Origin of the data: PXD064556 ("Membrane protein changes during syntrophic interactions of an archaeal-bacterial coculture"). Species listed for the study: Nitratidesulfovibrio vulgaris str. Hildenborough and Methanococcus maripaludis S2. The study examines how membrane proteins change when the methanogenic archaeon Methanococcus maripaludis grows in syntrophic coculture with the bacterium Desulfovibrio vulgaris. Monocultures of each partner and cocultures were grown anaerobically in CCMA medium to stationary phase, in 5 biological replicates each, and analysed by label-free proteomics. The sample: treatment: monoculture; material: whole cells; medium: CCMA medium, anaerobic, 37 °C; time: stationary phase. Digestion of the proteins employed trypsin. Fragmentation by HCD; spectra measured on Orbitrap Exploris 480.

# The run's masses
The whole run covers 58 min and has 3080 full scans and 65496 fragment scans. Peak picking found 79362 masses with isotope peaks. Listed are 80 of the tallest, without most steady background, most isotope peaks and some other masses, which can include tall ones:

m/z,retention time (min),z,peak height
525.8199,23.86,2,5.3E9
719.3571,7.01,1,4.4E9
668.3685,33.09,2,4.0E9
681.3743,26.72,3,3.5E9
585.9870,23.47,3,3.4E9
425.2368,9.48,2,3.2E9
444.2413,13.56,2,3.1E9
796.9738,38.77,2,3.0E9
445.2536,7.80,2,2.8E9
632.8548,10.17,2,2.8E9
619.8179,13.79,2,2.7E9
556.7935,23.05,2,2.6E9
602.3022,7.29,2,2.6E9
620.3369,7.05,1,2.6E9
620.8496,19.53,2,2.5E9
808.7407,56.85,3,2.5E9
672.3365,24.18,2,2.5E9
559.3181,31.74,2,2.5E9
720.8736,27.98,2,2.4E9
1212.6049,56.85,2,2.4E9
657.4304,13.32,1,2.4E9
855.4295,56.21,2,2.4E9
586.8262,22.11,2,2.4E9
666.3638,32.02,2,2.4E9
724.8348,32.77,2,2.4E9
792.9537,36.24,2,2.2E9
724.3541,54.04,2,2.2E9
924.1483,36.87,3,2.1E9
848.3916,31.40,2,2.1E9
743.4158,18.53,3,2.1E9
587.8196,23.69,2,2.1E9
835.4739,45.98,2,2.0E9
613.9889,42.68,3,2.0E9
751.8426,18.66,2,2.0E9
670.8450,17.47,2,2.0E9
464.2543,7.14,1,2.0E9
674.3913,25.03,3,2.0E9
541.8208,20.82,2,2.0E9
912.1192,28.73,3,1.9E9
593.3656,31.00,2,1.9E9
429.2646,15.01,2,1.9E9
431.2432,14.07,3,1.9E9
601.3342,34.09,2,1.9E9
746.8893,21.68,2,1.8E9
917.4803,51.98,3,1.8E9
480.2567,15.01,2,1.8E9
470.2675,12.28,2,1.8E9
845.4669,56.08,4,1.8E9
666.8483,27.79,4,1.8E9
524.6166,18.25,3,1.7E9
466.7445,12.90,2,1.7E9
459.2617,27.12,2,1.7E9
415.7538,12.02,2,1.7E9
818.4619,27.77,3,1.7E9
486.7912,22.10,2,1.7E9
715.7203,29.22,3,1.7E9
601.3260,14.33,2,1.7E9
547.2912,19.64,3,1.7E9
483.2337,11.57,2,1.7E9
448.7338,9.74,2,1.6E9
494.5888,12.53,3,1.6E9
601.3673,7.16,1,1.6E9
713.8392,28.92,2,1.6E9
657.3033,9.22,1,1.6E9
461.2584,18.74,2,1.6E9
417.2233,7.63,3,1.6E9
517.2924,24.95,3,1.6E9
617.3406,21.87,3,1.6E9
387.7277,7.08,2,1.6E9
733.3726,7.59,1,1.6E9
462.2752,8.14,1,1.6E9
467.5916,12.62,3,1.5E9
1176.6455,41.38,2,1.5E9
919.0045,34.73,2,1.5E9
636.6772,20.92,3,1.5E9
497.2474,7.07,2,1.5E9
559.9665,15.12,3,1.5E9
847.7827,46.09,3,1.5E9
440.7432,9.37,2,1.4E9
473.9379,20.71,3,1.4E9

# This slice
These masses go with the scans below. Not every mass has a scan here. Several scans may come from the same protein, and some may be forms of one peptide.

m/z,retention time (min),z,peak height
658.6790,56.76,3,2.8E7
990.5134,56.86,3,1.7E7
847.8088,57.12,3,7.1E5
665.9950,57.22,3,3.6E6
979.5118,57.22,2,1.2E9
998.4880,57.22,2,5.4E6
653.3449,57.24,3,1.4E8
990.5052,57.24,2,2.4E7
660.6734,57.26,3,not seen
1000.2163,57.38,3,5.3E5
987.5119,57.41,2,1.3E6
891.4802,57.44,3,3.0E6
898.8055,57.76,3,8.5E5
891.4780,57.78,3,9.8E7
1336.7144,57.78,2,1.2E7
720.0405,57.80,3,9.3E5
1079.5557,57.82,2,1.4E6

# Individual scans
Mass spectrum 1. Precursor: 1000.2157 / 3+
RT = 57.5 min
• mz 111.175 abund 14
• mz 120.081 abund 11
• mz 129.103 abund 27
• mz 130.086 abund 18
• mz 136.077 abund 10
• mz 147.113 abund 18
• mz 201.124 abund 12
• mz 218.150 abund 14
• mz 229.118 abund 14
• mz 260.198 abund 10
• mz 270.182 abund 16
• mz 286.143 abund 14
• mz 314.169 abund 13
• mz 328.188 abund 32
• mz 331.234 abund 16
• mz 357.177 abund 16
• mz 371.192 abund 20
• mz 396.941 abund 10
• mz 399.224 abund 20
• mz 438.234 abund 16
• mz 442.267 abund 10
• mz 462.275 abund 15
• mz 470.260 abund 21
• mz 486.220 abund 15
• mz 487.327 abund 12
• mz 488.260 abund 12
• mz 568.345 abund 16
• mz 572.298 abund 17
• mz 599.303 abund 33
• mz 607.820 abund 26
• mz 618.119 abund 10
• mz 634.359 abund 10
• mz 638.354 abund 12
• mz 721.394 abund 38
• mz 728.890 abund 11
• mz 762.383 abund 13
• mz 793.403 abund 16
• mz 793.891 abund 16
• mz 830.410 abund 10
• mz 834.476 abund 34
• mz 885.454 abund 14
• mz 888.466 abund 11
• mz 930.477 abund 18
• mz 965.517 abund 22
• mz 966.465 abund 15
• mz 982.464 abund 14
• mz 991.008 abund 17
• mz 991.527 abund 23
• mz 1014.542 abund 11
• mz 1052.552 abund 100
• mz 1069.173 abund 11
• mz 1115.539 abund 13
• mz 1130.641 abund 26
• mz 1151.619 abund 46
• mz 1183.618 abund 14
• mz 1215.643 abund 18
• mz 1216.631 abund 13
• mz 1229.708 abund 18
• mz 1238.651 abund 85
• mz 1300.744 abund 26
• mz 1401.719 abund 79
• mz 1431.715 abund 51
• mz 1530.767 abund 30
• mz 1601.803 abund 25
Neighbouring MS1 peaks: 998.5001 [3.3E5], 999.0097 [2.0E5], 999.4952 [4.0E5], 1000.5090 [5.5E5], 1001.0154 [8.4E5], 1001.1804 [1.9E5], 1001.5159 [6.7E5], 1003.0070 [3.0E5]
Proposed sequence: VSRDAAVMLAEALEEIAVDVAKEAVSLAK (0.90)
From: Archaeal histone B (HMmB, Q6LXK3)
What each peak is:
599.303 → b12-NH3²⁺
129.103 → y1-H2O
1300.744 → y13
607.820 → b12²⁺
1130.641 → y11
130.086 → y1-NH3
1229.708 → y12
147.113 → y1
572.298 → b11²⁺
357.177 → internal DAAV
793.403 → b15²⁺
331.234 → y3
885.454 → b17²⁺
218.150 → y2
314.169 → internal LAE
201.124 → y2-NH3
1014.542 → b10
728.890 → b14²⁺
830.410 → b8
Further peaks fit a co-eluting peptide: LDVAAEYSVSMLSTAMALK, 2+, precursor 1000.50. Ions: b2 229.118, y2 260.198, b3 328.188, b4 399.224, y4 462.275, b5 470.260, y6 634.359, y7 721.394, y8 834.476, y9 965.517, y10 1052.552, y11 1151.619, y12 1238.651, y13 1401.719

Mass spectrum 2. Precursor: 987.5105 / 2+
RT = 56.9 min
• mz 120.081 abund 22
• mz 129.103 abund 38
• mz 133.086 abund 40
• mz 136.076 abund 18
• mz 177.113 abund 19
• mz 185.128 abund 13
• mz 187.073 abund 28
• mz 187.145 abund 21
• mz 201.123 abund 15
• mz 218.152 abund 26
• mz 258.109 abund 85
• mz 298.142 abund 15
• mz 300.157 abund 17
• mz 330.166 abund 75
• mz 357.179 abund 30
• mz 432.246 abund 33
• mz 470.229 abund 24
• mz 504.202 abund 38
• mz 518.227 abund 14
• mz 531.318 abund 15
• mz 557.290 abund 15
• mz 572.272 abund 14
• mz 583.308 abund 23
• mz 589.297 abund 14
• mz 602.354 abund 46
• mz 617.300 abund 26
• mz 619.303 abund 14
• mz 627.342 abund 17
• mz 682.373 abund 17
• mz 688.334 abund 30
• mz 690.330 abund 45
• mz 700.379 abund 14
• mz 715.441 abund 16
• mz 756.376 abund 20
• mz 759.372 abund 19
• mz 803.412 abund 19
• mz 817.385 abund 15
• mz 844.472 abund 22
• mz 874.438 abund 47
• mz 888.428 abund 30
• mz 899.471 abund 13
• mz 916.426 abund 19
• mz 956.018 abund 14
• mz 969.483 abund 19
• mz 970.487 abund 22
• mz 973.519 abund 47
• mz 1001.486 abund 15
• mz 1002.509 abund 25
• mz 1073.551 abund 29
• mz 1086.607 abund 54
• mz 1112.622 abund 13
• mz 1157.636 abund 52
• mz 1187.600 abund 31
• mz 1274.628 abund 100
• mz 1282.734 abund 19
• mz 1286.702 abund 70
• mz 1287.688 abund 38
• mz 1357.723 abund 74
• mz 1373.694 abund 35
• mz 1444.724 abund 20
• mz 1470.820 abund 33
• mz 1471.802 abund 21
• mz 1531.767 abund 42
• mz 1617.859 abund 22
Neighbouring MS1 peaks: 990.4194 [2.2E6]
Proposed sequence: DAAVM[Oxidation]LAEALEEIAVDVAK (0.99)
From: Archaeal histone B (HMmB, Q6LXK3)
What each peak is:
258.109 → b3
1357.723 → y13
1286.702 → y12
1086.607 → y10
1157.636 → y11
973.519 → y9
602.354 → y6
129.103 → y1-H2O
432.246 → y4
1470.820 → y14
888.428 → b9
688.334 → b7
357.179 → b4
187.073 → b2
218.152 → y2
617.300 → b6
844.472 → y8
1617.859 → y15
715.441 → y7
531.318 → y5
817.385 → b8
201.123 → y2-NH3
1001.486 → b10
185.128 → internal LA
Further peaks fit a co-eluting peptide: TLDISAVSNAQAIADEVEK, 2+, precursor 987.51. Ions: b3 330.166, y6 690.330, y9 1002.509, y10 1073.551, y11 1187.600, y12 1274.628, y13 1373.694, y15 1531.767

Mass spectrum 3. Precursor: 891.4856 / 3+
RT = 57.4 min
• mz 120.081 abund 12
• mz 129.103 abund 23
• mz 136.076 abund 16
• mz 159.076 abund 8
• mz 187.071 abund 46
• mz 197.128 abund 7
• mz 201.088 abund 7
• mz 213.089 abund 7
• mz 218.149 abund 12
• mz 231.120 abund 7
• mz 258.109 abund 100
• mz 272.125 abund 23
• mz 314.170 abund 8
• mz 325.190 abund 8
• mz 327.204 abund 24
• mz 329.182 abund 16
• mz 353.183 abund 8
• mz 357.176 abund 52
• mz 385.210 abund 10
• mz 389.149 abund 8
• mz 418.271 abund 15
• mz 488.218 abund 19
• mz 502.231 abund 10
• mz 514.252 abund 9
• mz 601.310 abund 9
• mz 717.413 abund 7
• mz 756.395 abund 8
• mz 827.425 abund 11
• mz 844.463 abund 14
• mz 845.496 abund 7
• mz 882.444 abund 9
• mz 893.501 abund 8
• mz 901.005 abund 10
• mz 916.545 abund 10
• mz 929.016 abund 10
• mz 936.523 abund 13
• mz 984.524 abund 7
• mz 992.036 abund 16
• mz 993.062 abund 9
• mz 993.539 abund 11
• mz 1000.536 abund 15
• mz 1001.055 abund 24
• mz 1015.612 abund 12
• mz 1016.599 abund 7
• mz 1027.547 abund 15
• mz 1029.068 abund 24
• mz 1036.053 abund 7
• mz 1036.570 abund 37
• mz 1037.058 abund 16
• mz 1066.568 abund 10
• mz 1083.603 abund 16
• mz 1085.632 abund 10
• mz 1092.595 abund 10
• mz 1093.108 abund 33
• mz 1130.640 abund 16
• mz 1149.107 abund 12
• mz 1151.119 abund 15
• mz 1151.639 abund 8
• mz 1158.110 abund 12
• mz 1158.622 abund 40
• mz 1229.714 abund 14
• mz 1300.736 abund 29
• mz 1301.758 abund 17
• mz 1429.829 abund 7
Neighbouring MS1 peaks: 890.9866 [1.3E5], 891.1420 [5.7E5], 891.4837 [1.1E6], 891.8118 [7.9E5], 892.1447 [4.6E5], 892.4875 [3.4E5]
Against scan 2, the neutral mass is about 698.43 Da heavier. The peaks in common include scan 2's b2, b3, b4 and y2.
Proposed sequence: DAAVM[Oxidation]LAEALEEIAVDVAKEAVSLAK (0.90)
From: Archaeal histone B (HMmB, Q6LXK3)
What each peak is:
258.109 → b3
357.176 → b4
187.071 → b2
1158.622 → y22²⁺
1300.736 → y13
129.103 → y1-H2O
272.125 → internal AEA
329.182 → a4
1130.640 → y11
1229.714 → y12
218.149 → y2
1015.612 → y10
916.545 → y9
385.210 → internal LAEA
159.076 → a2
314.170 → internal LAE
717.413 → y7
984.524 → y19-NH3²⁺

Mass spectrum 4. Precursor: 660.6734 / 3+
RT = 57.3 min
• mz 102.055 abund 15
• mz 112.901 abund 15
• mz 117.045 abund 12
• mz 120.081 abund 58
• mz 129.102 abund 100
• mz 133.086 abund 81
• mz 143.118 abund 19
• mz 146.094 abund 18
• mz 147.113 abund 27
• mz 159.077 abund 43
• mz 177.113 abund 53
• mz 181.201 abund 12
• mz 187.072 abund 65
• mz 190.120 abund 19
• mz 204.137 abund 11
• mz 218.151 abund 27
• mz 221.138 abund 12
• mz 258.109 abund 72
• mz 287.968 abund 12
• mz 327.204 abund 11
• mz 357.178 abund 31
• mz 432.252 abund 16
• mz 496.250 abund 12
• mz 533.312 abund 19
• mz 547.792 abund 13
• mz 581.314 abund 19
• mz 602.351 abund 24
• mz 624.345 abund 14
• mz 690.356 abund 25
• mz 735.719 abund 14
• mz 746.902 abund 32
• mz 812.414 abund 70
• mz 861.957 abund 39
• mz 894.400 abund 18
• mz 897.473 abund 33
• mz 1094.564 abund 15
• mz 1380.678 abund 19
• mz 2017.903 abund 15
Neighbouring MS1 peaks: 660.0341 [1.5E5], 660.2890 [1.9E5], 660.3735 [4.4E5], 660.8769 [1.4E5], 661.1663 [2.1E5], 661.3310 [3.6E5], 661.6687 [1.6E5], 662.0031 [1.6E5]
Relative to scan 2, this peptide measures about 5.99 Da heavier. Recurring here: scan 2's b2, b3, b4, y2, y4 and y6. Moved by the same mass: that scan's b9 to 894.400.
Proposed sequence: DAAVMLAEALEEIAVDVAK and a sodium ion in place of a proton (+21.982 Da), position not fixed by the fragments (0.90)
From: Archaeal histone B (HMmB, Q6LXK3)
What each peak is:
129.102 → y1-H2O
258.109 → b3
812.414 → y15²⁺
187.072 → b2
159.077 → a2
861.957 → y16²⁺
897.473 → y17²⁺
746.902 → y14²⁺
357.178 → b4
147.113 → y1
218.151 → y2
690.356 → y13²⁺
602.351 → y6
894.400 → b9
432.252 → y4
102.055 → immonium E

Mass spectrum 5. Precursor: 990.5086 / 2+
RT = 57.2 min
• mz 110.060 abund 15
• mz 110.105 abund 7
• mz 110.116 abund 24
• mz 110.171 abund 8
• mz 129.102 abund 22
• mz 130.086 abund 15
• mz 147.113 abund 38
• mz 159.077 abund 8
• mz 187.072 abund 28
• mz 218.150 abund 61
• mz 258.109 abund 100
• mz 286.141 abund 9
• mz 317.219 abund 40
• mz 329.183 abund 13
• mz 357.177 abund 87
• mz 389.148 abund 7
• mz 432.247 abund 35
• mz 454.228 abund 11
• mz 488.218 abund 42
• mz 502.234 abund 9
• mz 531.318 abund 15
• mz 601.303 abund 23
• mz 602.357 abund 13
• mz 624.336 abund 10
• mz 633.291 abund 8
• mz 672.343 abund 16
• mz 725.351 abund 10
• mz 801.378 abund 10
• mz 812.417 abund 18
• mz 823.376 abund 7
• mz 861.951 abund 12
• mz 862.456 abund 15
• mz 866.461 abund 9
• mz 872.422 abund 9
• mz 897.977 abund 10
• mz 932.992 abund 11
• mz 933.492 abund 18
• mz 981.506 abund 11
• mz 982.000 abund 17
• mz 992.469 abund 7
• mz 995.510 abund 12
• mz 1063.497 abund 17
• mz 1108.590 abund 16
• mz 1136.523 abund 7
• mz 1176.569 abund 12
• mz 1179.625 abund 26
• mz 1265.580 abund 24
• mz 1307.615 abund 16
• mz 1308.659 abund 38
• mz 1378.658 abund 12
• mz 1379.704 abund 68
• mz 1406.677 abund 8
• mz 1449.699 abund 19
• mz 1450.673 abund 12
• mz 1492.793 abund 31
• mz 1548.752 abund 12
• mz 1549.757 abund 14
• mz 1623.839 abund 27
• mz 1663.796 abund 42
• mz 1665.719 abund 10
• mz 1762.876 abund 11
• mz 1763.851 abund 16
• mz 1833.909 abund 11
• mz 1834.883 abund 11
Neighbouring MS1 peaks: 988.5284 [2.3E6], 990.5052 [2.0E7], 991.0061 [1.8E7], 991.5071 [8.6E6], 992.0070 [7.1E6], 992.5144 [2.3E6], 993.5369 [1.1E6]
Same neutral mass as scan 4, in a different charge state and at about the same time. A modification may sit on another residue here, which would move the fragments between the two sites. Recurring here: scan 4's b3, b4, y1, y2, y4, y6, y15²⁺ and y16²⁺.
Proposed sequence: DAAVMLAEALEEIAVDVAK and a sodium ion in place of a proton (+21.982 Da), position not fixed by the fragments (0.90)
From: Archaeal histone B (HMmB, Q6LXK3)
What each peak is:
258.109 → b3
357.177 → b4
1379.704 → y13
218.150 → y2
488.218 → b5
1663.796 → b16
317.219 → y3
1308.659 → y12
147.113 → y1
432.247 → y4
1492.793 → y14
187.072 → b2
1623.839 → y15
1179.625 → y11
1265.580 → b12
601.303 → b6
129.102 → y1-H2O
1449.699 → b14
933.492 → y18²⁺ 13C
812.417 → y15²⁺
982.000 → precursor-NH3²⁺
1108.590 → y10
672.343 → b7
531.318 → y5
862.456 → y16²⁺ 13C
130.086 → y1-NH3
1549.757 → b15 13C
602.357 → y6
329.183 → a4
861.951 → y16²⁺
1378.658 → b13
1548.752 → b15
995.510 → y9
932.992 → y18²⁺
981.506 → precursor-H2O²⁺
1762.876 → b17
1833.909 → b18
801.378 → b8
866.461 → y8
872.422 → b9
286.141 → internal AVD
159.077 → a2

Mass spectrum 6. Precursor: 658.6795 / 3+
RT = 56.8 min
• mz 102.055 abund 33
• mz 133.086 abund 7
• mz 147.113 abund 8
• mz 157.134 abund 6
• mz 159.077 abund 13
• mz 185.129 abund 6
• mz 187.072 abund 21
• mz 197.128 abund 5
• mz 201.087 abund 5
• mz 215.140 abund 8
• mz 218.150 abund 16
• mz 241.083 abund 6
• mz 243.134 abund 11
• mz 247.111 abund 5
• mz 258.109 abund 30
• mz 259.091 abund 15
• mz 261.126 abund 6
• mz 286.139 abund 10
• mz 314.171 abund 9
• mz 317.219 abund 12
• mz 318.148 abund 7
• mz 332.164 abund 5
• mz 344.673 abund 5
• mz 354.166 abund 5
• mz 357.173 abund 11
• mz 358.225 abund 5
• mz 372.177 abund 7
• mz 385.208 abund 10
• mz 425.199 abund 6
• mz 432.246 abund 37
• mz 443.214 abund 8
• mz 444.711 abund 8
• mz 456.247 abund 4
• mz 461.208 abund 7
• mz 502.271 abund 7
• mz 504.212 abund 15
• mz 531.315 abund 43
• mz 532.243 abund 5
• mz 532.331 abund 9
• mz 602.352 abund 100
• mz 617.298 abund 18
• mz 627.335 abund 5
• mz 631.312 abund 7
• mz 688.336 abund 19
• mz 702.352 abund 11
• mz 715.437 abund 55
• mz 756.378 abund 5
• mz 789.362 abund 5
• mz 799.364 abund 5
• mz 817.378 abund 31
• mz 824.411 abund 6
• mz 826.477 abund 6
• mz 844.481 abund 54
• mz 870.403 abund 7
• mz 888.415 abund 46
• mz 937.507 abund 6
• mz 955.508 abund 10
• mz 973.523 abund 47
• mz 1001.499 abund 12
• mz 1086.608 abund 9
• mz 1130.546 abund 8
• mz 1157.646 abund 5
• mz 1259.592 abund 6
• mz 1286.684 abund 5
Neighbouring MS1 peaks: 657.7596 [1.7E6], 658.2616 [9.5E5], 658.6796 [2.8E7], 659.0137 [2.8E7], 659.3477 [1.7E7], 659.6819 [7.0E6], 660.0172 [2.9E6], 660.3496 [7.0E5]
Same neutral mass as scan 2, at another charge and at about the same time. Shared peaks include scan 2's y5, y6, y7, y8, y9, y10, y11 and y12.
Proposed sequence: DAAVM[Oxidation]LAEALEEIAVDVAK (0.99)
From: Archaeal histone B (HMmB, Q6LXK3)
What each peak is:
602.352 → y6
715.437 → y7
844.481 → y8
973.523 → y9
888.415 → b9
531.315 → y5
432.246 → y4
102.055 → immonium E
817.378 → b8
258.109 → b3
187.072 → b2
688.336 → b7
617.298 → b6
218.150 → y2
504.212 → b5
259.091 → internal EE
159.077 → a2
1001.499 → b10
317.219 → y3
243.134 → internal LE
385.208 → internal LAEA
955.508 → y9-H2O
286.139 → internal AVD
1086.608 → y10
314.171 → internal LAE
443.214 → internal EALE
147.113 → y1
215.140 → internal LE-CO
1130.546 → b11
461.208 → internal M[Oxidation]LAE
372.177 → internal LEE
870.403 → b9-H2O
318.148 → internal AVM[Oxidation]
185.129 → internal LA
261.126 → internal M[Oxidation]L
157.134 → internal LA-CO
937.507 → b10-CH4SO
824.411 → b9-CH4SO
1259.592 → b12
241.083 → internal EE-H2O
354.166 → internal LEE-H2O
799.364 → b8-H2O
332.164 → internal M[Oxidation]LA
1157.646 → y11
201.087 → internal AE
358.225 → y7²⁺
1286.684 → y12
247.111 → internal VM[Oxidation]

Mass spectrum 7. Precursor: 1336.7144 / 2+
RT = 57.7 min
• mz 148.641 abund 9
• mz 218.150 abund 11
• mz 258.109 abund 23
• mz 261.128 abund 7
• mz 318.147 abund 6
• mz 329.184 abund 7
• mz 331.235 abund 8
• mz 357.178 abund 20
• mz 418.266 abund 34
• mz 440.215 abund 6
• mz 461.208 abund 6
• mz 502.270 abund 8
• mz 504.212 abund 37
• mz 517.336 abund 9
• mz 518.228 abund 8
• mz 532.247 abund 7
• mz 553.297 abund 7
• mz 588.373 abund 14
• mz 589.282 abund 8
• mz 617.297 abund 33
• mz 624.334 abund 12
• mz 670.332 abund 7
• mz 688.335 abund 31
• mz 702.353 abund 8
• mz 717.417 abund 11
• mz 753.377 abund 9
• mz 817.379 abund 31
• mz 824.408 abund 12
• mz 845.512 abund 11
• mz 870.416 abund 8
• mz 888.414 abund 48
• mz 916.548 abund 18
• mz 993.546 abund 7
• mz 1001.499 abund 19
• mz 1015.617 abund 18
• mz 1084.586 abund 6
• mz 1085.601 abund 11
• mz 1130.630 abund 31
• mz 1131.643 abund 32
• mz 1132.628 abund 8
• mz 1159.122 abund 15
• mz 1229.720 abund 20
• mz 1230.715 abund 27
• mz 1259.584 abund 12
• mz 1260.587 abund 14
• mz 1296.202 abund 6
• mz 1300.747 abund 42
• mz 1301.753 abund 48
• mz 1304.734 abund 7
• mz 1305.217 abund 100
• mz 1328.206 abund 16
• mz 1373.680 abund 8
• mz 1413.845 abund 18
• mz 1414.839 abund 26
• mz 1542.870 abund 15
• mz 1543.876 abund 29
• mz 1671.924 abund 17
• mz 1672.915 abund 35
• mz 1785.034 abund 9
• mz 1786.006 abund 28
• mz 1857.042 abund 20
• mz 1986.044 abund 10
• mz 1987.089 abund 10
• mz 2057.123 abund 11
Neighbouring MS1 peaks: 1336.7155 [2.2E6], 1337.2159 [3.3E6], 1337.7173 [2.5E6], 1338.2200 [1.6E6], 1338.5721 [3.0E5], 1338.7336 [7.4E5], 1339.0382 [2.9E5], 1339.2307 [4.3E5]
The same neutral mass as scan 3, at another charge and at about the same time. Recurring here: scan 3's b3, b4, y2, y7, y9, y10, y12 and y13.
Proposed sequence: DAAVM[Oxidation]LAEALEEIAVDVAKEAVSLAK (0.99)
From: Archaeal histone B (HMmB, Q6LXK3)
What each peak is:
1301.753 → y13 13C
888.414 → b9
1300.747 → y13
504.212 → b5
418.266 → y4
617.297 → b6
688.335 → b7
817.379 → b8
1543.876 → y15 13C
1230.715 → y12 13C
1414.839 → y14 13C
258.109 → b3
1229.720 → y12
357.178 → b4
1001.499 → b10
1015.617 → y10
916.548 → y9
1413.845 → y14
1671.924 → y16
1328.206 → precursor-NH3²⁺
1542.870 → y15
1260.587 → b12 13C
588.373 → y6
1259.584 → b12
624.334 → b7-CH4SO
717.417 → y7
218.150 → y2
845.512 → y8
517.336 → y5
753.377 → b8-CH4SO
331.235 → y3
553.297 → b6-CH4SO
261.128 → internal M[Oxidation]L
329.184 → a4
440.215 → b5-CH4SO
461.208 → internal M[Oxidation]LAE
318.147 → internal AVM[Oxidation]

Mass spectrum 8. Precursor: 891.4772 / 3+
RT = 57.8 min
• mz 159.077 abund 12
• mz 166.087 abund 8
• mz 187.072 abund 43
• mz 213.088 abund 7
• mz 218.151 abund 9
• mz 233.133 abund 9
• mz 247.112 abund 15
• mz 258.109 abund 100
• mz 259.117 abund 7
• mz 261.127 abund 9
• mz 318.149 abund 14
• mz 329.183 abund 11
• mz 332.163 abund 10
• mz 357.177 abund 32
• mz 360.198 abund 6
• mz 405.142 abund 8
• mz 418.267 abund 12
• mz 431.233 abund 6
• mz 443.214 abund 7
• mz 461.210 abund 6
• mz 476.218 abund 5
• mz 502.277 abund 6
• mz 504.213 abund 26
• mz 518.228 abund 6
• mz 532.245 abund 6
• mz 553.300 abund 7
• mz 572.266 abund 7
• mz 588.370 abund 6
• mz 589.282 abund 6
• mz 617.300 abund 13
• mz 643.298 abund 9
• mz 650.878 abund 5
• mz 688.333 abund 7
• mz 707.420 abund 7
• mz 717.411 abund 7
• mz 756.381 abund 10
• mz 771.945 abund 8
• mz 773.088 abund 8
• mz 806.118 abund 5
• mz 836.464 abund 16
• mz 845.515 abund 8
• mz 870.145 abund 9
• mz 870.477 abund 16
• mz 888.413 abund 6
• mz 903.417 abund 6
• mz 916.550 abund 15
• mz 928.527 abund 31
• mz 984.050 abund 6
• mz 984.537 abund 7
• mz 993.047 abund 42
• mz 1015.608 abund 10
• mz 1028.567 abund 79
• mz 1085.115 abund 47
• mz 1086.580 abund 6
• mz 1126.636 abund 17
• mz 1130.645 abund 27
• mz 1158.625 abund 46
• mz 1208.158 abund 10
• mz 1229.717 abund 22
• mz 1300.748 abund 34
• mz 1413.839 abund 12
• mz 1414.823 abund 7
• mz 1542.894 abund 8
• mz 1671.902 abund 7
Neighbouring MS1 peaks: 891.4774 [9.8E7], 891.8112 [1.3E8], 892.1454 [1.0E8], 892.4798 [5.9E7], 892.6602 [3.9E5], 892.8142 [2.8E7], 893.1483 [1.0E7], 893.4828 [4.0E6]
Same neutral mass as scan 7, in a different charge state and at about the same time. Recurring here: scan 7's y8, y9, y10, y12, y13, y14, y15 and y16.
Proposed sequence: DAAVM[Oxidation]LAEALEEIAVDVAKEAVSLAK (0.99)
From: Archaeal histone B (HMmB, Q6LXK3)
What each peak is:
258.109 → b3
1028.567 → y20²⁺
1085.115 → y21²⁺
1158.625 → y22²⁺
187.072 → b2
993.047 → y19²⁺
1300.748 → y13
357.177 → b4
928.527 → y18²⁺
1130.645 → y11
504.213 → b5
1229.717 → y12
870.477 → precursor-CH4SO³⁺ 13C
836.464 → y16²⁺
247.112 → internal VM[Oxidation]
916.550 → y9
318.149 → internal AVM[Oxidation]
617.300 → b6
418.267 → y4
159.077 → a2
1413.839 → y14
329.183 → a4
1015.608 → y10
1208.158 → y23²⁺
332.163 → internal M[Oxidation]LA
218.151 → y2
870.145 → precursor-CH4SO³⁺
233.133 → internal M[Oxidation]L-CO
261.127 → internal M[Oxidation]L
771.945 → y15²⁺
845.515 → y8
1542.894 → y15
717.411 → y7
688.333 → b7
443.214 → internal EALE
1671.902 → y16
707.420 → y14²⁺
553.300 → b6-CH4SO
984.537 → y19-NH3²⁺
588.370 → y6
431.233 → internal AVM[Oxidation]L
984.050 → y19-H2O²⁺
360.198 → internal VM[Oxidation]L
888.413 → b9
461.210 → internal M[Oxidation]LAE
650.878 → y13²⁺
476.218 → a5

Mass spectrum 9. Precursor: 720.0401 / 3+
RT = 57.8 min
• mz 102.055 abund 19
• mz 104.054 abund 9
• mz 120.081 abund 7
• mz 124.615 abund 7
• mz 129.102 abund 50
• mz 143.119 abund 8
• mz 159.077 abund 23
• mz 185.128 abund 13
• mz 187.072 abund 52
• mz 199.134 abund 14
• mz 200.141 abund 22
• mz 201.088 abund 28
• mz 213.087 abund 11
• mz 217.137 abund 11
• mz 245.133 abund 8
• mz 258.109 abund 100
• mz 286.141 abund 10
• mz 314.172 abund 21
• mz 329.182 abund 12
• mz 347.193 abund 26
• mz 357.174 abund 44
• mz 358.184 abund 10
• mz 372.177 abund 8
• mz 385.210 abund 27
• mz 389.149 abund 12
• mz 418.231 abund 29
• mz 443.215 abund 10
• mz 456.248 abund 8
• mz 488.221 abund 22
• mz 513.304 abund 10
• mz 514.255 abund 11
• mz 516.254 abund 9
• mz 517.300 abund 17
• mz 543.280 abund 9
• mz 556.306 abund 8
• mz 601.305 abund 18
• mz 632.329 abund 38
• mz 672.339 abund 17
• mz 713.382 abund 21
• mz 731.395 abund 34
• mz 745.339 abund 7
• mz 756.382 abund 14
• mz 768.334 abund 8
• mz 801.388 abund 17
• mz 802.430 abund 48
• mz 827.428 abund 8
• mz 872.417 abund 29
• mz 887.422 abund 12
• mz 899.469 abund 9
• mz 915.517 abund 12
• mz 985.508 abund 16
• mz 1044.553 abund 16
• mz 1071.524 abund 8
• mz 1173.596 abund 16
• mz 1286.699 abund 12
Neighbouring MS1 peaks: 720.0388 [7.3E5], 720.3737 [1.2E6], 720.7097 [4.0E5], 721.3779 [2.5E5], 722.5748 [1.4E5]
Compared with scan 5, the neutral mass is about 178.10 Da heavier. Recurring here: scan 5's b2, b3, b4, b5, b6, b7, b8 and b9. Shifted by that mass: scan 5's y8 to 1044.553 (y10 here), y9 to 1173.596 (y11 here), y10 to 1286.699 (y12 here).
Proposed sequence: DAAVMLAEALEEIAVDVAKEA (0.99)
From: Archaeal histone B (HMmB, Q6LXK3)
What each peak is:
258.109 → b3
187.072 → b2
802.430 → y8
357.174 → b4
632.329 → y6
731.395 → y7
418.231 → y4
872.417 → b9
201.088 → y2-H2O
385.210 → internal LAEA
347.193 → y3
159.077 → a2
200.141 → internal AK
488.221 → b5
314.172 → internal LAE
713.382 → y7-H2O
102.055 → immonium E
601.305 → b6
517.300 → y5
672.339 → b7
801.388 → b8
985.508 → b10
1173.596 → y11
1044.553 → y10
185.128 → internal LA
329.182 → y3-H2O
1286.699 → y12
915.517 → y9
217.137 → internal ML-CO
286.141 → internal AVD
443.215 → internal EALE
104.054 → immonium M
372.177 → internal LEE
827.428 → y16-NH3²⁺
245.133 → internal ML

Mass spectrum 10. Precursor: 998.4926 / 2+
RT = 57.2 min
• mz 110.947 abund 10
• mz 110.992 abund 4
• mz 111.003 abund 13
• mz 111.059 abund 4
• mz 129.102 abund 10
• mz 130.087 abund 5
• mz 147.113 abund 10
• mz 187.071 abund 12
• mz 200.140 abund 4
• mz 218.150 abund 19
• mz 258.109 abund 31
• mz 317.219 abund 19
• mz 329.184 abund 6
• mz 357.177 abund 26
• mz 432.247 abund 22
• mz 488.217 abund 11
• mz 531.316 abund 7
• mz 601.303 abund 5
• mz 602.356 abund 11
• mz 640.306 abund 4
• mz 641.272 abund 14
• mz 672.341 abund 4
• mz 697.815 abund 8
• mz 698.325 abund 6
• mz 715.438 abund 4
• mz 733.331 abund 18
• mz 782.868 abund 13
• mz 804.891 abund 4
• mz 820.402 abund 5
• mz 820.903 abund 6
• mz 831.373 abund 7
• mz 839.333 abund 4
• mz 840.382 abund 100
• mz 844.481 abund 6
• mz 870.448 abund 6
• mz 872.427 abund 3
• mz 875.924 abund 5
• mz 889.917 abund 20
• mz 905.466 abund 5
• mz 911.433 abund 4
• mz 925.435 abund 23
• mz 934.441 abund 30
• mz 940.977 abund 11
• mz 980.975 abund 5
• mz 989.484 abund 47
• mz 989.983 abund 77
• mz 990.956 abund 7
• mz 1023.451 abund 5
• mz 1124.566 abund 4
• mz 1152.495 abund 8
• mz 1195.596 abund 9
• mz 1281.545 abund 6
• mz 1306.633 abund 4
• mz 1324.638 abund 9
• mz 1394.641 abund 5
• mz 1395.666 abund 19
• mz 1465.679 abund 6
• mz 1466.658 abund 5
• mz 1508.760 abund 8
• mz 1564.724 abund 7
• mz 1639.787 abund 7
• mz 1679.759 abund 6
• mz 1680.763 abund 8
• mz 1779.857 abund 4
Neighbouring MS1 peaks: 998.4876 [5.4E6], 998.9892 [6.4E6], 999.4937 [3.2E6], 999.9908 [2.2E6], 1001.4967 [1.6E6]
Relative to scan 5, the neutral mass is about 15.97 Da heavier. Recurring here: that scan's b7, b9, y1, y2, y3, y4, y5 and y6. Shifted by that mass: scan 5's b12 to 1281.545, b13 to 1394.641, b14 to 1465.679, b15 to 1564.724, b16 to 1679.759.
Proposed sequence: DAAVMLAEALEEIAVDVAK, carrying a potassium ion in place of a proton (+37.956 Da) at an undetermined site (0.90)
From: Archaeal histone B (HMmB, Q6LXK3)
What each peak is:
989.983 → precursor-NH3²⁺
989.484 → precursor-H2O²⁺
258.109 → b3
357.177 → b4
432.247 → y4
218.150 → y2
317.219 → y3
1395.666 → y13
187.071 → b2
602.356 → y6
488.217 → b5
940.977 → y18²⁺
129.102 → y1-H2O
147.113 → y1
1324.638 → y12
1195.596 → y11
1680.763 → b16 13C
1508.760 → y14
1152.495 → b11
531.316 → y5
1564.724 → b15
1639.787 → y15
820.903 → y15²⁺ 13C
1465.679 → b14
1679.759 → b16
844.481 → y8
329.184 → a4
1281.545 → b12
905.466 → y17²⁺
130.087 → y1-NH3
601.303 → b6
820.402 → y15²⁺
1394.641 → b13
715.438 → y7
200.140 → y2-H2O
1124.566 → y10
1306.633 → y12-H2O
672.341 → b7
872.427 → b9

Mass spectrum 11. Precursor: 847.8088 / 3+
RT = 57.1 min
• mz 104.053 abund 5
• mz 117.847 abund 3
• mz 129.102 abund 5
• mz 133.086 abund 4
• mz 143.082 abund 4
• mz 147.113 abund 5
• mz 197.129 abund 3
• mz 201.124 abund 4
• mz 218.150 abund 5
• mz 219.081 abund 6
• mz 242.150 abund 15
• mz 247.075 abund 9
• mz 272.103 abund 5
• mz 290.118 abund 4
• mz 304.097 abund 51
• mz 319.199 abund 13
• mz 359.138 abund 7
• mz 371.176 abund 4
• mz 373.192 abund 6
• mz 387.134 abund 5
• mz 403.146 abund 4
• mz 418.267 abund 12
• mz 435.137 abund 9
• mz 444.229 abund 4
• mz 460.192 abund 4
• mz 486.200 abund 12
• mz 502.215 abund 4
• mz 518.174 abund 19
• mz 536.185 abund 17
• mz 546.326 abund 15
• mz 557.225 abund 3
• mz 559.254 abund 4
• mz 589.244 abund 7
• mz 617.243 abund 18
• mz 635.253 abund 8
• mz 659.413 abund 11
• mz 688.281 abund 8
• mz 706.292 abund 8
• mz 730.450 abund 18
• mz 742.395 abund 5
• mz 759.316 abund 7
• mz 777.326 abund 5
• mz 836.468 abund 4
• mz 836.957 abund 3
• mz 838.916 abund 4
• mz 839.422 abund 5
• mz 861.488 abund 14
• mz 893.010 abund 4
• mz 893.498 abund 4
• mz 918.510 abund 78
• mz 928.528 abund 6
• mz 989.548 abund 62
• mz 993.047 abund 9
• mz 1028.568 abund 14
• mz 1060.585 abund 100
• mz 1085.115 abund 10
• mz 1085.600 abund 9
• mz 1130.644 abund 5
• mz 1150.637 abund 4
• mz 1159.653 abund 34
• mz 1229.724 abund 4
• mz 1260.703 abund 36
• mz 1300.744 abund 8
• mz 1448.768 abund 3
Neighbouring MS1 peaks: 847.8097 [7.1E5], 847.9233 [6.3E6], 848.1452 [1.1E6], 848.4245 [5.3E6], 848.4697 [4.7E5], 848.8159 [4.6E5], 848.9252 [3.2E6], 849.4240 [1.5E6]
Compared with scan 1, the neutral mass is about 457.22 Da lighter. The peaks in common include scan 1's y1, y2, y11, y12 and y13. Shifted by that mass: that scan's b8 to 373.192 (b4 here).
Proposed sequence: AAVMLAEALEEIAVDVAKEAVSLAK (0.99)
From: Archaeal histone B (HMmB, Q6LXK3)
What each peak is:
242.150 → b3
1028.568 → y20²⁺
418.267 → y4
1085.115 → y21²⁺
993.047 → y19²⁺
1300.744 → y13
928.528 → y18²⁺
373.192 → b4
1130.644 → y11
147.113 → y1
129.102 → y1-H2O
104.053 → immonium M
218.150 → y2
1150.637 → y22²⁺
893.010 → y17²⁺
836.468 → y16²⁺
1229.724 → y12
143.082 → b2
201.124 → y2-NH3

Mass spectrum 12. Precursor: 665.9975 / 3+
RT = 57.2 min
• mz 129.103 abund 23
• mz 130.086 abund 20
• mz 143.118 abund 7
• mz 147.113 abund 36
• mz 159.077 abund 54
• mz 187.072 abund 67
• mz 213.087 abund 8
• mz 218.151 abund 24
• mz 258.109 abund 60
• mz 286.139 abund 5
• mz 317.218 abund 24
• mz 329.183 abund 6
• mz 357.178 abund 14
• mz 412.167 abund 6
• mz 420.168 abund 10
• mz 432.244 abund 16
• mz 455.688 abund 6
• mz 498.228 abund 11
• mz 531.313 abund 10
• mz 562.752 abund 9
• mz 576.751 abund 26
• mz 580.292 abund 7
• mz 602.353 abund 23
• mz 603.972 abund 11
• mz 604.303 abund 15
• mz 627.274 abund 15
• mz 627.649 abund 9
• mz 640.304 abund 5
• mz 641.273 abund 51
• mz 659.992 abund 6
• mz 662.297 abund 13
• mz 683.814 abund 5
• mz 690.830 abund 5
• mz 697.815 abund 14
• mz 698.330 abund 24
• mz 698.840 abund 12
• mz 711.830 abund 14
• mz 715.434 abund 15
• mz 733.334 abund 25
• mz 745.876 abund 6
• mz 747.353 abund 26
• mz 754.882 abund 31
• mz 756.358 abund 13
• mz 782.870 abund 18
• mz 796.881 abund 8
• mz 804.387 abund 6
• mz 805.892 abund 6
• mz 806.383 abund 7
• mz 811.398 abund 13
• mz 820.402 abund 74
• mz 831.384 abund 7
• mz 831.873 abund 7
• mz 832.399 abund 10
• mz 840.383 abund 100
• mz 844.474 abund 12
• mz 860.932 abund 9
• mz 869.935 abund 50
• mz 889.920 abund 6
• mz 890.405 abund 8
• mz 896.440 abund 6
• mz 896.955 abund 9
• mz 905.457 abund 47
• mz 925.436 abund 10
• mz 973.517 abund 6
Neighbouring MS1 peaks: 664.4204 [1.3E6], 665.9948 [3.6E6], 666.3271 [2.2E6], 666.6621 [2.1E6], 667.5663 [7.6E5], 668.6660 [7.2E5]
The same neutral mass as scan 10, at another charge and at about the same time. A modification may sit on another residue here, which would move the fragments between the two sites. The peaks in common include scan 10's y3, y4, y5, y6, y7, y8, y15²⁺ and y17²⁺.
Proposed sequence: DAAVMLAEALEEIAVDVAK, carrying a potassium ion in place of a proton (+37.956 Da) at an undetermined site (0.90)
From: Archaeal histone B (HMmB, Q6LXK3)
What each peak is:
820.402 → y15²⁺
187.072 → b2
258.109 → b3
159.077 → a2
869.935 → y16²⁺
905.457 → y17²⁺
147.113 → y1
754.882 → y14²⁺
218.151 → y2
317.218 → y3
129.103 → y1-H2O
602.353 → y6
130.086 → y1-NH3
432.244 → y4
604.303 → y17³⁺ 13C
715.434 → y7
357.178 → b4
811.398 → y15-H2O²⁺
844.474 → y8
603.972 → y17³⁺
531.313 → y5
896.955 → y17-NH3²⁺
627.649 → y18³⁺
860.932 → y16-H2O²⁺
580.292 → y16³⁺
745.876 → y14-H2O²⁺
896.440 → y17-H2O²⁺
973.517 → y9
329.183 → a4
659.992 → precursor-H2O³⁺
286.139 → internal AVD

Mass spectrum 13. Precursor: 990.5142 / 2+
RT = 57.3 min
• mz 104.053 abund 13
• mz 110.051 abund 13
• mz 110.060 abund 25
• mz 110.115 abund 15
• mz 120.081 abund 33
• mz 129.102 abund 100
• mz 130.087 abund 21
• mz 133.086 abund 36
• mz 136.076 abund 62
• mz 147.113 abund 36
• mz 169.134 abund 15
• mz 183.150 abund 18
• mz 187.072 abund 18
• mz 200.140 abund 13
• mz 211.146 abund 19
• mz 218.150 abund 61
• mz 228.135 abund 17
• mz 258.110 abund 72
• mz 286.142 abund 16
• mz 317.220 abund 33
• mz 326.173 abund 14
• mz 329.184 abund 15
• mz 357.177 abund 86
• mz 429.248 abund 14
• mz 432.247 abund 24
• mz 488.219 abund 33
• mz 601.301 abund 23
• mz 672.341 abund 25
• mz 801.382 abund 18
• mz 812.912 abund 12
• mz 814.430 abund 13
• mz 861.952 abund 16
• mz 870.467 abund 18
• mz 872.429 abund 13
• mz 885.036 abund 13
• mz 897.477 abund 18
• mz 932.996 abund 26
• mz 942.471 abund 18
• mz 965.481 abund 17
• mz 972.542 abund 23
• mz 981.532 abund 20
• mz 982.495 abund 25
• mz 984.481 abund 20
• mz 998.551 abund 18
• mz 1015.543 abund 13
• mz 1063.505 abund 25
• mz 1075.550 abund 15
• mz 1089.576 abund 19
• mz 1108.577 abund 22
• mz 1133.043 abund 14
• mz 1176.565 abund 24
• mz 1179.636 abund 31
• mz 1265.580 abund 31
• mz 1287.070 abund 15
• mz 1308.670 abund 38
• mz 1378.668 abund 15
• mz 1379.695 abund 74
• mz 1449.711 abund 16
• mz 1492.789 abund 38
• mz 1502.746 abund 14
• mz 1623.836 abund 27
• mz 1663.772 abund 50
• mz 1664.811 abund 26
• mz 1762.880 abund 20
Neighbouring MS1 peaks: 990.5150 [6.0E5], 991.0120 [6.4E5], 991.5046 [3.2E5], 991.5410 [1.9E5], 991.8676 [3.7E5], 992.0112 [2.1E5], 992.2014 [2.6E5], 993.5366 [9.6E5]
The same precursor as scan 5 and at about the same time. A modification may sit on another residue here, which would move the fragments between the two sites. The peaks in common include scan 5's y10, y11, y12, y13, y14, y15, y16²⁺ and y18²⁺.
Proposed sequence: DAAVMLAEALEEIAVDVAK and a sodium ion in place of a proton (+21.982 Da), position not fixed by the fragments (0.90)
From: Archaeal histone B (HMmB, Q6LXK3)
What each peak is:
129.102 → y1-H2O
357.177 → b4
1379.695 → y13
258.110 → b3
218.150 → y2
1663.772 → b16
1492.789 → y14
1308.670 → y12
147.113 → y1
488.219 → b5
317.220 → y3
1265.580 → b12
1179.636 → y11
1623.836 → y15
932.996 → y18²⁺
672.341 → b7
432.247 → y4
601.301 → b6
1108.577 → y10
130.087 → y1-NH3
1762.880 → b17
187.072 → b2
897.477 → y17²⁺
801.382 → b8
861.952 → y16²⁺
1449.711 → b14
286.142 → internal AVD
1378.668 → b13
329.184 → a4
200.140 → y2-H2O
104.053 → immonium M
872.429 → b9

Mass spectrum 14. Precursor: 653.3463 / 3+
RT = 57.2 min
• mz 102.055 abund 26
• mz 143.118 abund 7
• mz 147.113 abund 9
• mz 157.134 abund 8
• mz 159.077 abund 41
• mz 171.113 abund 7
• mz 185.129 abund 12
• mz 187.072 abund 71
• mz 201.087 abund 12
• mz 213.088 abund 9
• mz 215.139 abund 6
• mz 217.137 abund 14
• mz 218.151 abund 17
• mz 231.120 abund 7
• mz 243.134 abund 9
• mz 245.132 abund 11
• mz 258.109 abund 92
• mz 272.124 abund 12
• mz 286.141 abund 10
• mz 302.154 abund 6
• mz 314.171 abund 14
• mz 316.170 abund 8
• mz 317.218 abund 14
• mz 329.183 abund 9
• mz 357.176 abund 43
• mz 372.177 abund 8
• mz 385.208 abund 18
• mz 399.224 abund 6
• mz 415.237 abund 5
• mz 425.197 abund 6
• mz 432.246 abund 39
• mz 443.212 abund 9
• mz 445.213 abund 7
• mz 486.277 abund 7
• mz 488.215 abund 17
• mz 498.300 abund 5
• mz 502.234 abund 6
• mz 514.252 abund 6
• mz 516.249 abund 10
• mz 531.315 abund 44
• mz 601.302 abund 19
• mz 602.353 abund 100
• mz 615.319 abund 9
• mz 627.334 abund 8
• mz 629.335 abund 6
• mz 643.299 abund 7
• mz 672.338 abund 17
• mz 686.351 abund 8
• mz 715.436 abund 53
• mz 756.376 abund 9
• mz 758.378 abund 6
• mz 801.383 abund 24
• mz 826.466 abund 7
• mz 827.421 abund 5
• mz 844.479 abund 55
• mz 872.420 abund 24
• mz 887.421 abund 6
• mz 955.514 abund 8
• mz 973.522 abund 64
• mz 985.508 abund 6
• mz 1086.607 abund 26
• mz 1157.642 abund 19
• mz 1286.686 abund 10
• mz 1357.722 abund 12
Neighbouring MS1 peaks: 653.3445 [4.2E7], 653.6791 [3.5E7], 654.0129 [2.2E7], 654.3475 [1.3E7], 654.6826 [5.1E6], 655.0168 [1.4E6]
Relative to scan 2, the neutral mass is about 15.99 Da lighter. The peaks in common include that scan's y6, y7, y8, y9, y10, y11, y12 and y13. Moved by the same mass: scan 2's b6 to 601.302, b7 to 672.338, b8 to 801.383, b9 to 872.420, b10 to 985.508.
Proposed sequence: DAAVMLAEALEEIAVDVAK (0.99)
From: Archaeal histone B (HMmB, Q6LXK3)
What each peak is:
602.353 → y6
258.109 → b3
187.072 → b2
973.522 → y9
844.479 → y8
715.436 → y7
531.315 → y5
357.176 → b4
159.077 → a2
432.246 → y4
1086.607 → y10
102.055 → immonium E
872.420 → b9
801.383 → b8
1157.642 → y11
601.302 → b6
385.208 → internal LAEA
488.215 → b5
218.151 → y2
672.338 → b7
314.171 → internal LAE
317.218 → y3
217.137 → internal ML-CO
201.087 → internal AE
185.129 → internal LA
1357.722 → y13
272.124 → internal AEA
245.132 → internal ML
1286.686 → y12
286.141 → internal AVD
329.183 → a4
443.212 → internal EALE
243.134 → internal LE
147.113 → y1
316.170 → internal MLA
955.514 → y9-H2O
372.177 → internal LEE
157.134 → internal LA-CO
445.213 → internal MLAE
171.113 → internal AV
143.118 → internal AV-CO
826.466 → y8-H2O
215.139 → internal LE-CO
985.508 → b10
302.154 → internal AVM
399.224 → internal IAVD
415.237 → internal AVML

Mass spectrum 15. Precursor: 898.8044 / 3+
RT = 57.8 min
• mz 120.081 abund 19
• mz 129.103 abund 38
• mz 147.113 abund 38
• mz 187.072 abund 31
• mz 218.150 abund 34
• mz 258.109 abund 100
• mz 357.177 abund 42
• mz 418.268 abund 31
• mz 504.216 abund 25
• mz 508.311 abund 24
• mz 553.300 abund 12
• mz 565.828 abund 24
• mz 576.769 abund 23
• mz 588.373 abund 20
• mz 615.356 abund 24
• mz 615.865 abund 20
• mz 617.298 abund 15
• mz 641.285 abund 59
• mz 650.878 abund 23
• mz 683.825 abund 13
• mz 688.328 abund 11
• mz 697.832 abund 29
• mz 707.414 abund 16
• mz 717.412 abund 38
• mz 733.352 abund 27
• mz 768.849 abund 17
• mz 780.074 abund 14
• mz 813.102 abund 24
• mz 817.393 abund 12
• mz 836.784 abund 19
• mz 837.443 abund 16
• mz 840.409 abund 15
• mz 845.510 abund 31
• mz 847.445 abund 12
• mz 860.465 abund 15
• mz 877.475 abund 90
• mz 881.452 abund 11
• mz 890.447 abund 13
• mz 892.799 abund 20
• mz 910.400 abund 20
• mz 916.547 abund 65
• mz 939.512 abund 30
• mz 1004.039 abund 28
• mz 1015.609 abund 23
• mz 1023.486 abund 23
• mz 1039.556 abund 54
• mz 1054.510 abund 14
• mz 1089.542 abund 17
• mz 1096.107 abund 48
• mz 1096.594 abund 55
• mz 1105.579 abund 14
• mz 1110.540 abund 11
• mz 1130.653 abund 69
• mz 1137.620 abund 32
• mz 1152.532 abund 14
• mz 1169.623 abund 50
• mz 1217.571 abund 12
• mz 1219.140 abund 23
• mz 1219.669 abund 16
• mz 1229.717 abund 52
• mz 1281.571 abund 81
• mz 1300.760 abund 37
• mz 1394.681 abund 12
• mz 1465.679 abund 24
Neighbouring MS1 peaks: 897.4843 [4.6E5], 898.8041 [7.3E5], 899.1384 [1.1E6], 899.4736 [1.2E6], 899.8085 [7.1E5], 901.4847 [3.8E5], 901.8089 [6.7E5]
Relative to scan 3, the neutral mass is about 21.96 Da heavier. The peaks in common include scan 3's b4, y2, y7, y9, y10, y11, y12 and y13. Moved by the same mass, divided by the ion's charge: that scan's y22²⁺ to 1169.623.
Proposed sequence: DAAVM[Oxidation]LAEALEEIAVDVAKEAVSLAK + a sodium ion in place of a proton (+21.982 Da) (site open) (0.90)
From: Archaeal histone B (HMmB, Q6LXK3)
What each peak is:
258.109 → b3
877.475 → precursor-CH4SO³⁺
1281.571 → b12
1130.653 → y11
916.547 → y9
1039.556 → y20²⁺
1229.717 → y12
1169.623 → y22²⁺
1096.107 → y21²⁺
357.177 → b4
147.113 → y1
129.103 → y1-H2O
717.412 → y7
1300.760 → y13
218.150 → y2
1137.620 → y22-CH4SO²⁺
418.268 → y4
187.072 → b2
845.510 → y8
939.512 → y18²⁺
1004.039 → y19²⁺
504.216 → b5
508.311 → y10²⁺
813.102 → y23³⁺
565.828 → y11²⁺
1465.679 → b14
615.356 → y12²⁺
1219.140 → y23²⁺
650.878 → y13²⁺
1015.609 → y10
892.799 → precursor-H2O³⁺
588.373 → y6
836.784 → y24³⁺
1089.542 → b21²⁺
707.414 → y14²⁺
617.298 → b6
860.465 → y25³⁺
1152.532 → b11
553.300 → b6-CH4SO
847.445 → y16²⁺
1217.571 → b12-CH4SO
688.328 → b7

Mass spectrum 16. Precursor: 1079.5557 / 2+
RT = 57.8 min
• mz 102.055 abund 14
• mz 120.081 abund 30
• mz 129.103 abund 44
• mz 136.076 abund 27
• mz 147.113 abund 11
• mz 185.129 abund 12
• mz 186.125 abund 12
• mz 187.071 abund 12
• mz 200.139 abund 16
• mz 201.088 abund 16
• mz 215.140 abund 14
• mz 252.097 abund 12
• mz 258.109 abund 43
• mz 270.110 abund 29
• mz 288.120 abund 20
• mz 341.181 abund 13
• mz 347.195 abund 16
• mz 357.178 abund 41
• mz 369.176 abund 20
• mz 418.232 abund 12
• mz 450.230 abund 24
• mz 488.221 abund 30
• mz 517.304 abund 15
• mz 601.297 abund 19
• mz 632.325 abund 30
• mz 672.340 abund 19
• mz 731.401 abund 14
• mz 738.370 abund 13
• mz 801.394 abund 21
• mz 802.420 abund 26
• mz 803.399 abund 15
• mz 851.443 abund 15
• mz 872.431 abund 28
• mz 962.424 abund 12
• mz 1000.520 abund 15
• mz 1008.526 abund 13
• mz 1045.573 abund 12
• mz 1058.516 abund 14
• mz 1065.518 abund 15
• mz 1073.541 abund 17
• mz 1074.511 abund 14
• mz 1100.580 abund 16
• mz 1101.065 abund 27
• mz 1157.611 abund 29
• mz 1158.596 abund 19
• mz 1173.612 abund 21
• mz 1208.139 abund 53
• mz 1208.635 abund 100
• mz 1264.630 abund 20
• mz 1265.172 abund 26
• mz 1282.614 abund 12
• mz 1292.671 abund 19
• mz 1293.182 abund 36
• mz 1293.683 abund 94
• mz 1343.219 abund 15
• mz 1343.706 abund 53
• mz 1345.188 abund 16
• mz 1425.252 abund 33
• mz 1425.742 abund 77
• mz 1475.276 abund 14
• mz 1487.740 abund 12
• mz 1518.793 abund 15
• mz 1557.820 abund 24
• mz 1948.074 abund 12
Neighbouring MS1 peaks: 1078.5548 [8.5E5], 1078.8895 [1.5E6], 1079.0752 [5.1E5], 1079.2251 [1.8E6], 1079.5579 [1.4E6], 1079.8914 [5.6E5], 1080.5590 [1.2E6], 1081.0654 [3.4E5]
The same neutral mass as scan 9, at another charge and at about the same time. Shared peaks include scan 9's b9, y3, y4, y5, y6, y7, y8 and y11.
Proposed sequence: DAAVMLAEALEEIAVDVAKEA (0.99)
From: Archaeal histone B (HMmB, Q6LXK3)
What each peak is:
258.109 → b3
357.178 → b4
632.325 → y6
488.221 → b5
872.431 → b9
802.420 → y8
1557.820 → y15
801.394 → b8
1173.612 → y11
672.340 → b7
601.297 → b6
201.088 → y2-H2O
347.195 → y3
517.304 → y5
102.055 → immonium E
731.401 → y7
187.071 → b2
418.232 → y4

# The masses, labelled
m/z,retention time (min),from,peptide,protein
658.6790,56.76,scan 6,DAAVM[Oxidation]LAEALEEIAVDVAK,HMmB
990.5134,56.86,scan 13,DAAVMLAEALEEIAVDVAK with a sodium ion in place of a proton (+21.982 Da); the site is not settled,HMmB
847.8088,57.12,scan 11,AAVMLAEALEEIAVDVAKEAVSLAK,HMmB
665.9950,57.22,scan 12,"DAAVMLAEALEEIAVDVAK plus a potassium ion in place of a proton (+37.956 Da), site not determined",HMmB
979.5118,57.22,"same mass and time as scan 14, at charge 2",DAAVMLAEALEEIAVDVAK,HMmB
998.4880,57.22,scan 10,"DAAVMLAEALEEIAVDVAK and a potassium ion in place of a proton (+37.956 Da), position not fixed by the fragments",HMmB
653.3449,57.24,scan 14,DAAVMLAEALEEIAVDVAK,HMmB
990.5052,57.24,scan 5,"DAAVMLAEALEEIAVDVAK and a sodium ion in place of a proton (+21.982 Da), position not fixed by the fragments",HMmB
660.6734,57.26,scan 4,DAAVMLAEALEEIAVDVAK with a sodium ion in place of a proton (+21.982 Da) (unlocalised),HMmB
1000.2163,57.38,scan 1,VSRDAAVMLAEALEEIAVDVAKEAVSLAK,HMmB
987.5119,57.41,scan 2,DAAVM[Oxidation]LAEALEEIAVDVAK,HMmB
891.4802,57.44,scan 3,DAAVM[Oxidation]LAEALEEIAVDVAKEAVSLAK,HMmB
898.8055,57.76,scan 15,DAAVM[Oxidation]LAEALEEIAVDVAKEAVSLAK with a sodium ion in place of a proton (+21.982 Da) (unlocalised),HMmB
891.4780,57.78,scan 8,DAAVM[Oxidation]LAEALEEIAVDVAKEAVSLAK,HMmB
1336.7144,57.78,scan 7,DAAVM[Oxidation]LAEALEEIAVDVAKEAVSLAK,HMmB
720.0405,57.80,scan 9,DAAVMLAEALEEIAVDVAKEA,HMmB
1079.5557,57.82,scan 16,DAAVMLAEALEEIAVDVAKEA,HMmB

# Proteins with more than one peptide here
- Scans 1, 2, 3, 4, 5, 6, 7, 8, 9, 10, 11, 12, 13, 14, 15 and 16: 5 peptides of Archaeal histone B (HMmB, Q6LXK3). These scans cover residues 21-49 of its 66 residues.